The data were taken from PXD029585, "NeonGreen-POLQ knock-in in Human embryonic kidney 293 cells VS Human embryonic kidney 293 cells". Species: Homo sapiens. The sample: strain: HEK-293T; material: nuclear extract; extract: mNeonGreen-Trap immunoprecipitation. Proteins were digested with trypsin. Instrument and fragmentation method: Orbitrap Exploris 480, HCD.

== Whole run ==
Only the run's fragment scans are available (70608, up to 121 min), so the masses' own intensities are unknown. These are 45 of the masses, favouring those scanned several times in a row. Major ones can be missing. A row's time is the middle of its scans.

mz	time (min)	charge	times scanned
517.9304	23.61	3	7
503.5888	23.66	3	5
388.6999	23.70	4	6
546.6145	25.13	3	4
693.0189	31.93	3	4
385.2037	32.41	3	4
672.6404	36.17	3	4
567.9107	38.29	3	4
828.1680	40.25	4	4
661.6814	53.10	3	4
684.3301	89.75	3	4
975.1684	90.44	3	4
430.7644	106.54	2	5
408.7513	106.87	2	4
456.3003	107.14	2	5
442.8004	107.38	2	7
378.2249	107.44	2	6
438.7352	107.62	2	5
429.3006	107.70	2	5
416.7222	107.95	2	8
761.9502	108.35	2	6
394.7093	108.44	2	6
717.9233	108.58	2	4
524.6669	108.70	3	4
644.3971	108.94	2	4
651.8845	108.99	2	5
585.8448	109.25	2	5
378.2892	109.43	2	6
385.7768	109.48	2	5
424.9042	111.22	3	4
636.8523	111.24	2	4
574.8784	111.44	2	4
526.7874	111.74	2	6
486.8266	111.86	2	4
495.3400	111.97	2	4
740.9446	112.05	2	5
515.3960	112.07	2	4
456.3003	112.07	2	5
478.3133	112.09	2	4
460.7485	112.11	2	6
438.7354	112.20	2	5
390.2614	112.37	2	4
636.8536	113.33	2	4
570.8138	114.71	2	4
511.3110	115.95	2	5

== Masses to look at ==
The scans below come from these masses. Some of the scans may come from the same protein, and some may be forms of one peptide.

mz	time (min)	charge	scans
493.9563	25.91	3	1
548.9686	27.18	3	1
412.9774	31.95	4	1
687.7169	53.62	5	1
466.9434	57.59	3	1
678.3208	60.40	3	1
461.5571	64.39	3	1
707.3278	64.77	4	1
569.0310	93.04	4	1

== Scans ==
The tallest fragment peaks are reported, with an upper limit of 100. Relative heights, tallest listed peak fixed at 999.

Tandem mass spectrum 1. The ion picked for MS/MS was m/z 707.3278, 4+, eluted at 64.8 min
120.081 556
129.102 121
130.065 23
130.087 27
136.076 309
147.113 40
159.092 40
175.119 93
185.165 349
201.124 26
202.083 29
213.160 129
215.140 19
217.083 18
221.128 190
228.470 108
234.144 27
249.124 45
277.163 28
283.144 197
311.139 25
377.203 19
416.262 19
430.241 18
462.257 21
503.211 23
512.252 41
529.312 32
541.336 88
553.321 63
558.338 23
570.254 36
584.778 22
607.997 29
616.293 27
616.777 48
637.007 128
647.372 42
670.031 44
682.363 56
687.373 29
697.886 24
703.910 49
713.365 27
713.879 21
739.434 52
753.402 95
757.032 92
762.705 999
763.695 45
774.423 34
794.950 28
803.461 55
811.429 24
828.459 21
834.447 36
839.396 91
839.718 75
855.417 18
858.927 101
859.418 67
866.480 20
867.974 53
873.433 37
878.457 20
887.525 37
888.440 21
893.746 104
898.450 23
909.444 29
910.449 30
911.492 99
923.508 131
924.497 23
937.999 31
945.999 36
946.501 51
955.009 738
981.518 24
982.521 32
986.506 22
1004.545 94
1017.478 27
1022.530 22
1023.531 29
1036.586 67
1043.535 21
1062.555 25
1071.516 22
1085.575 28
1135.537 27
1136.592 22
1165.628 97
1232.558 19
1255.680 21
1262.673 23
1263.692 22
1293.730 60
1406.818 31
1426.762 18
Proposed peptides: {"FYDDPRSNDGNSYRLQSWLYSSR": "strong"}
From: NADH dehydrogenase [ubiquinone] 1 alpha subcomplex subunit 10, mitochondrial (NDUFA10, O95299)
Marked peaks:
ion	m/z
y1	175.119
y4	512.252
y7	898.450
y14++	858.927
y19+++	762.705
y21+++	839.396
y22+++	893.746
b2	311.139
a2	283.144
Imm-F	120.081
Imm-Y	136.076
Imm-W	159.092
Probably mixed in: LVSSEQALKELGLAEHQLR (3+), giving b2 213.160, y3 416.262, y4 553.321, y5 682.363, y6 753.402, y7 866.480, y8 923.508, y9 1036.586, y10 1165.628, y11 1293.730, y12 1406.818

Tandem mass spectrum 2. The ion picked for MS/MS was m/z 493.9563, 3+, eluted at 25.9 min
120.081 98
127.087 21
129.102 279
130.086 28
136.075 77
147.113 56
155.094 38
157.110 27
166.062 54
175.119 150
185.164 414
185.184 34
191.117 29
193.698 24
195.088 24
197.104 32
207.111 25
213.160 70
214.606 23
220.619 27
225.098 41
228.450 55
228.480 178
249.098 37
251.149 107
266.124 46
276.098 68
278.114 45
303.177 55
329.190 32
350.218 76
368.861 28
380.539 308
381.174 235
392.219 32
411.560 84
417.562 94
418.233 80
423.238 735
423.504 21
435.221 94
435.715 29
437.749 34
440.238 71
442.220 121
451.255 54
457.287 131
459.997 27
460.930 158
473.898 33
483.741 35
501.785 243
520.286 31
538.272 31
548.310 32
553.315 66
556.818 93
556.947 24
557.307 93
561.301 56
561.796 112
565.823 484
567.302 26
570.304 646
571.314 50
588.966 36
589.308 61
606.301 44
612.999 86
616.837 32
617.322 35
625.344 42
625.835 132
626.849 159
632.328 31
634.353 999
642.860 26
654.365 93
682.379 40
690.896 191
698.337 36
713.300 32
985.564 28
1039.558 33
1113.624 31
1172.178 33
Proposed peptides: {"VLHQFRELPGRK": "very strong"}
From: NADH dehydrogenase [ubiquinone] 1 alpha subcomplex subunit 10, mitochondrial (NDUFA10, O95299)
Marked peaks:
ion	m/z
y1	147.113
y4	457.287
y9++	565.823
y10++	634.353
y10+++	423.238
y11++	690.896
y11+++	460.930
b2	213.160
b3	350.218
b5	625.344
y1-H2O	129.102
y1-NH3	130.086
y8-NH3	985.564
y9-NH3	1113.624
y9-H2O++	556.818
y9-NH3++	557.307
y10-NH3++	625.835
a2	185.164
Imm-F	120.081

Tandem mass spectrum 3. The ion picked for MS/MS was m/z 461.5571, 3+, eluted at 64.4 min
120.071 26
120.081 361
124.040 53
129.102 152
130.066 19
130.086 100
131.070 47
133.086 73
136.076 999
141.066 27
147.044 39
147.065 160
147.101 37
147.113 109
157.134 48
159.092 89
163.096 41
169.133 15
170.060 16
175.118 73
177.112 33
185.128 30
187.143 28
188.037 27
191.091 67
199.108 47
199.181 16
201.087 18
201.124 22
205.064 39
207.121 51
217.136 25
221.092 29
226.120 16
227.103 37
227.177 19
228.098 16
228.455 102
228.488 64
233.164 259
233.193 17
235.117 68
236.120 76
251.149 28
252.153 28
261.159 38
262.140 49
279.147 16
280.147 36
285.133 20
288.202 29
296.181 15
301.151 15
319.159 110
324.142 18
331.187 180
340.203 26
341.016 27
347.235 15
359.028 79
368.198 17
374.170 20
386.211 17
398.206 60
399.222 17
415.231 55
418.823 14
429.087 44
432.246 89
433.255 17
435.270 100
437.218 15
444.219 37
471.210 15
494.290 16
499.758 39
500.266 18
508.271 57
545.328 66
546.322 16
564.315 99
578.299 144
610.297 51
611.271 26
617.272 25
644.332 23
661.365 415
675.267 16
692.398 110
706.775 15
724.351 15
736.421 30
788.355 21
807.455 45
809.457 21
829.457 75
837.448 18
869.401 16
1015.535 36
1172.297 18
Proposed peptides: {"YGM[+15.9949]WHFLLGDK": "very strong"}
From: NADH dehydrogenase [ubiquinone] 1 alpha subcomplex subunit 10, mitochondrial (NDUFA10, O95299)
Marked peaks:
ion	m/z
y1	147.113
y2	262.140
y3	319.159
y4	432.246
y5	545.328
y6	692.398
y7	829.457
y7++	415.231
y8	1015.535
y8++	508.271
y10++	610.297
b2	221.092
y1-H2O	129.102
y1-NH3	130.086
y3-H2O	301.151
y8-NH3++	499.758
y10-CH4SO++	578.299
LLGD internal	399.222
Imm-F	120.081
Imm-Y	136.076
Imm-W	159.092

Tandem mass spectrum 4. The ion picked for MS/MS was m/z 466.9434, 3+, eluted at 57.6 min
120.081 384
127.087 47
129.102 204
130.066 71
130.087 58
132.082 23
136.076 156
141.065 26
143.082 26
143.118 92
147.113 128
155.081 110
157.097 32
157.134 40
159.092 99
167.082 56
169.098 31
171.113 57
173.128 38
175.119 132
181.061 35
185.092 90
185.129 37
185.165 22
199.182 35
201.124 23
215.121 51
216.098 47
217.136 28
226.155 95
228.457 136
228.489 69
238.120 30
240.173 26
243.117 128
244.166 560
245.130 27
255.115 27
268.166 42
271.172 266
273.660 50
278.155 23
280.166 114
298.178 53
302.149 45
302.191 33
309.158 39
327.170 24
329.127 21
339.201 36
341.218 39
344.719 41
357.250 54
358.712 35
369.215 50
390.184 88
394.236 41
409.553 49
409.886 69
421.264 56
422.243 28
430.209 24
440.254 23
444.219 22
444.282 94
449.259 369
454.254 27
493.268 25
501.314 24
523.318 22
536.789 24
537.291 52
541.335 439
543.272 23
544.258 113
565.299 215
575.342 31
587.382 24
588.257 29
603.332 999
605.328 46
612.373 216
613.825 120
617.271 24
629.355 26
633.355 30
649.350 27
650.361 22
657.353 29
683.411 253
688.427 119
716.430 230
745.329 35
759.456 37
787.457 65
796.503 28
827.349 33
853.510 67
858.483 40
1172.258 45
Proposed peptides: unknown

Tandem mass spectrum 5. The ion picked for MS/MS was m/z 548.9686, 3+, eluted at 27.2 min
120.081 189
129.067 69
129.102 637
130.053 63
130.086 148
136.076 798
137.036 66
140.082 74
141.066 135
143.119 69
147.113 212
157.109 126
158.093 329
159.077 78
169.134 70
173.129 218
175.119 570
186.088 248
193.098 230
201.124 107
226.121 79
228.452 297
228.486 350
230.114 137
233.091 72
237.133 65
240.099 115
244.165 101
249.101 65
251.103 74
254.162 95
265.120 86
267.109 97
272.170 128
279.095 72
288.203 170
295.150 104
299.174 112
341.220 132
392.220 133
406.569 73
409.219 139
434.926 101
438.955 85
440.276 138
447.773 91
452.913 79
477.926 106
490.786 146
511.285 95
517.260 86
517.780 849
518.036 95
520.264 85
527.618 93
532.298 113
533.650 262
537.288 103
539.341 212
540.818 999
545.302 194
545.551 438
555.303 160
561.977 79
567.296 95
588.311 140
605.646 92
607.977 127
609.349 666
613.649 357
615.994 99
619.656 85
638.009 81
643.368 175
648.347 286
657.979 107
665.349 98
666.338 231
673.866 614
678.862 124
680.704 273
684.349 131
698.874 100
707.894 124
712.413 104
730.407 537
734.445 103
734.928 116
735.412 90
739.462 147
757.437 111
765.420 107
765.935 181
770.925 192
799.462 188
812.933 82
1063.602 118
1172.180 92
Proposed peptides: {"NAIEHPVRTNQIPR": "very strong"}
From: Transmembrane 9 superfamily member 2 (TM9SF2, Q99805)
Marked peaks:
ion	m/z
y1	175.119
y2	272.170
y9++	540.818
y10++	609.349
y11++	673.866
y12++	730.407
y13++	765.935
b2	186.088
b3	299.174
y1-H2O	157.109
y2-H2O	254.162
y9-NH3	1063.602
y9-NH3++	532.298
y11-NH3++	665.349
b12-NH3++	678.862
a2	158.093

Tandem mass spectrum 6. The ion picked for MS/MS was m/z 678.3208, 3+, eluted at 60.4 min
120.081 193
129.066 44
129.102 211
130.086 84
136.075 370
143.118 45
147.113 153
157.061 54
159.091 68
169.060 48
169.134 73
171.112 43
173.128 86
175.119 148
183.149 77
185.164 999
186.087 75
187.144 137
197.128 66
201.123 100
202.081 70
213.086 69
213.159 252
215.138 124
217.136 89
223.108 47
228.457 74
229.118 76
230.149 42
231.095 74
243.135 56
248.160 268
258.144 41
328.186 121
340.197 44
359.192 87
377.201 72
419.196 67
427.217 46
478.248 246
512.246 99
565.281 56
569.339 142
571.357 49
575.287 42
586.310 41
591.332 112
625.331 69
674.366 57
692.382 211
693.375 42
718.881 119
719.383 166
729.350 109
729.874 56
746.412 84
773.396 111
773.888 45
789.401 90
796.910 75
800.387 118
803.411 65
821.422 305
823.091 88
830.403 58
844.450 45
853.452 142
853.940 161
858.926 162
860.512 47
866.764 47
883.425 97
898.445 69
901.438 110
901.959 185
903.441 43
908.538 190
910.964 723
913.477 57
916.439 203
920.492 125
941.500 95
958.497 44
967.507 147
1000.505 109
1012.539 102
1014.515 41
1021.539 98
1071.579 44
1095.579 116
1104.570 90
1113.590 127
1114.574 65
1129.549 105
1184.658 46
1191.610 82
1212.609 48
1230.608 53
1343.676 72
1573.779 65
Relative to scan 1, this peptide measures about 793.34 Da lighter. Recurring here: that scan's y1, y4, y7 and y14++.
Proposed peptides: {"SNDGNSYRLQSWLYSSR": "very strong"}
From: NADH dehydrogenase [ubiquinone] 1 alpha subcomplex subunit 10, mitochondrial (NDUFA10, O95299)
Marked peaks:
ion	m/z
y1	175.119
y4	512.246
y5	625.331
y7	898.445
y11++	729.874
y12++	773.396
y13++	830.403
y14++	858.926
y15++	916.439
b2	202.081
Imm-Y	136.075
Imm-W	159.091
Probably mixed in: VIDLTRNEATVETLTETK (3+), giving y1 147.113, b2 213.159, y2 248.160, b3 328.186, y3 377.201, y4 478.248, y5 591.332, y6 692.382, y7 821.422, y8 920.492, b8 941.500, b9 1012.539, y9 1021.539, b10 1113.590

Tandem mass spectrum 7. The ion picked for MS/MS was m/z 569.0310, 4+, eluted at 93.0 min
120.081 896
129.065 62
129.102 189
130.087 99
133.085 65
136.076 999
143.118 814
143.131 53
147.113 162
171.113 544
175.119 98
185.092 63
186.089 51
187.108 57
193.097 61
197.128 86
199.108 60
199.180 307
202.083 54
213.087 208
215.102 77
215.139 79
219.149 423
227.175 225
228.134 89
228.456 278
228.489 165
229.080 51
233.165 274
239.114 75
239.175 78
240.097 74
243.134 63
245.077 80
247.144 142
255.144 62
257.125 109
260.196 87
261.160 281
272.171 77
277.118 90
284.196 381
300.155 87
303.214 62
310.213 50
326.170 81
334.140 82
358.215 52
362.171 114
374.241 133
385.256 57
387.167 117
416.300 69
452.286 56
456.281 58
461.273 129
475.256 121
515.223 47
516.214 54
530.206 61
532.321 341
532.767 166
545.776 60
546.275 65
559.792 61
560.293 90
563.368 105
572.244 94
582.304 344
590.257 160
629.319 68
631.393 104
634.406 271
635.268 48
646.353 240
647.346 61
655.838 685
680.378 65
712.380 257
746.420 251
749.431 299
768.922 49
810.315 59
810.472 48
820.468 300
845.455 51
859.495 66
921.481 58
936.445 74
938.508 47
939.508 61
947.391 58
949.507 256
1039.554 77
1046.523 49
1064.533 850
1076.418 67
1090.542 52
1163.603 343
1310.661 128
Proposed peptides: {"VQLSNDFDEYIM[+15.9949]AIEQTIK": "very weak"}
From: Complement C3 (C3, P01024), if the peptide is right
Marked peaks:
ion	m/z
y1	147.113
y2	260.196
y8	949.507
y8++	475.256
b2	228.134
y1-H2O	129.102
y1-NH3	130.087
Imm-F	120.081
Imm-Y	136.076
Probably mixed in: GLLLFVDEADAFLRK (3+), giving b2 171.113, b3 284.196, y2 303.214, y3 416.300, y4 563.368, y5 634.406, y6 749.431, y7 820.468, y9 1064.533, y10 1163.603

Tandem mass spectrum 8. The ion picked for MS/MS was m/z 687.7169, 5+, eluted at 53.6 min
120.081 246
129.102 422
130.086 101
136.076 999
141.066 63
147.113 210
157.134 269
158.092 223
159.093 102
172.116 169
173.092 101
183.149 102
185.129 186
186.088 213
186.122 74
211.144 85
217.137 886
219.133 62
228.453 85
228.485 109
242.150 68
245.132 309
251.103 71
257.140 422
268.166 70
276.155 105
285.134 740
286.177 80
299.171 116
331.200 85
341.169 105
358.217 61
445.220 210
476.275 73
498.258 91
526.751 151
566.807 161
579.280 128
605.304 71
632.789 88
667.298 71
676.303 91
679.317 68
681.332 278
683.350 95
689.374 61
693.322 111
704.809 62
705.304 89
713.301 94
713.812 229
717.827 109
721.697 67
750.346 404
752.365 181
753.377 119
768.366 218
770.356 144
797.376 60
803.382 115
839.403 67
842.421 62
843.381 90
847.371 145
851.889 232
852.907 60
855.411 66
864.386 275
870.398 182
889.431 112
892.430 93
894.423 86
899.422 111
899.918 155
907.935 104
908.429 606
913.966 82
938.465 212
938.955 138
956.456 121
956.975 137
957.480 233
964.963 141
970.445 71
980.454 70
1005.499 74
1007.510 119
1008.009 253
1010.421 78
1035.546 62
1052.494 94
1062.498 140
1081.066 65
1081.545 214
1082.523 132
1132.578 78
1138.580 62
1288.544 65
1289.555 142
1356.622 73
Proposed peptides: {"HFPEAGIHYPDSTTGDGKPLATDYNGNCSLEK": "strong"}
From: NADH dehydrogenase [ubiquinone] 1 alpha subcomplex subunit 10, mitochondrial (NDUFA10, O95299)
Marked peaks:
ion	m/z
y1	147.113
y2	276.155
y4	476.275
y5	579.280
y6	693.322
y7	750.346
y8	864.386
y16++	855.411
b2	285.134
b7	752.365
b8	889.431
b8++	445.220
b9	1052.494
b9++	526.751
b11++	632.789
b12++	676.303
b23+++	803.382
y1-H2O	129.102
y1-NH3	130.086
y9-NH3	1010.421
b12-H2O++	667.298
b13-H2O++	717.827
a2	257.140
AGI internal	242.150
LAT-H2O internal	268.166
LAT internal	286.177
PLATD internal	498.258
PEAGIH internal	605.304
Imm-F	120.081
Imm-Y	136.076

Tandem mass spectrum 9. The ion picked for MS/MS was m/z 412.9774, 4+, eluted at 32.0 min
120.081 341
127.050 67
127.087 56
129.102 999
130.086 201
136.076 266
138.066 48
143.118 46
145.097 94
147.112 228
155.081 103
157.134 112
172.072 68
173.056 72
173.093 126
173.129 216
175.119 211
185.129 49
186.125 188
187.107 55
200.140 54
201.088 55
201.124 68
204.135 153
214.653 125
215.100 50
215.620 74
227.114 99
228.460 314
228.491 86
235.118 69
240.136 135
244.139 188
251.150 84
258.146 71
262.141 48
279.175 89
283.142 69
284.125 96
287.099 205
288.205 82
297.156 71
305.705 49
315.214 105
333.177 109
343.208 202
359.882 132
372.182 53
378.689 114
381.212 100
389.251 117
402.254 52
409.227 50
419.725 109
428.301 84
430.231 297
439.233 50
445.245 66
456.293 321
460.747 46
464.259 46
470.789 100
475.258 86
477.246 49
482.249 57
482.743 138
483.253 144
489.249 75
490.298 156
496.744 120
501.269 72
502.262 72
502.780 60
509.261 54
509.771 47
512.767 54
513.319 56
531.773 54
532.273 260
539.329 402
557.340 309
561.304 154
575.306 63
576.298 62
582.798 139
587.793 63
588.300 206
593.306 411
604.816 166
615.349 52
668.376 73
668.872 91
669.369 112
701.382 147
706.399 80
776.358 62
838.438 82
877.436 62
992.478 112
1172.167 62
Proposed peptides: {"SRVITVDGNICTGKGK picked at isotope +1": "very strong"}
From: NADH dehydrogenase [ubiquinone] 1 alpha subcomplex subunit 10, mitochondrial (NDUFA10, O95299)
Marked peaks:
ion	m/z
y1	147.112
y2	204.135
y4	389.251
y5	490.298
y6	593.306
y6++	297.156
y7	706.399
y9++	439.233
y10	992.478
y10++	496.744
b2	244.139
b3	343.208
b4	456.293
b5	557.340
b5++	279.175
b15+++	501.269
y1-H2O	129.102
y1-NH3	130.086
y2-H2O	186.125
y2-NH3	187.107
y9-H2O++	430.231
y12-H2O++	587.793
b2-NH3	227.114
b5-H2O	539.329
a3	315.214
a4	428.301
DGN internal	287.099
y12-H2O++ isotope	588.300

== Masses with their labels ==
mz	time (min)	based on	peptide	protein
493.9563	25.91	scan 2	VLHQFRELPGRK	NDUFA10
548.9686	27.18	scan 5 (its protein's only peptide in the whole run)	NAIEHPVRTNQIPR	TM9SF2 (rests on one peptide)
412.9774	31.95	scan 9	SRVITVDGNICTGKGK picked at isotope +1	NDUFA10
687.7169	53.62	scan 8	HFPEAGIHYPDSTTGDGKPLATDYNGNCSLEK	NDUFA10
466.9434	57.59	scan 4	unassigned	-
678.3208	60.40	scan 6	SNDGNSYRLQSWLYSSR	NDUFA10
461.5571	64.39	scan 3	YGM[+15.9949]WHFLLGDK	NDUFA10
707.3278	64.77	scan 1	FYDDPRSNDGNSYRLQSWLYSSR	NDUFA10
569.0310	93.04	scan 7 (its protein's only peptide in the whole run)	VQLSNDFDEYIM[+15.9949]AIEQTIK (only a guess)	C3, if the peptide is right (rests on one peptide)

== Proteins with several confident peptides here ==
- Scans 1, 2, 3, 6, 8 and 9: 6 peptides of NADH dehydrogenase [ubiquinone] 1 alpha subcomplex subunit 10, mitochondrial (NDUFA10, O95299). These scans cover residues 38-48, 57-72, 85-139 and 327-338 of its 355 residues.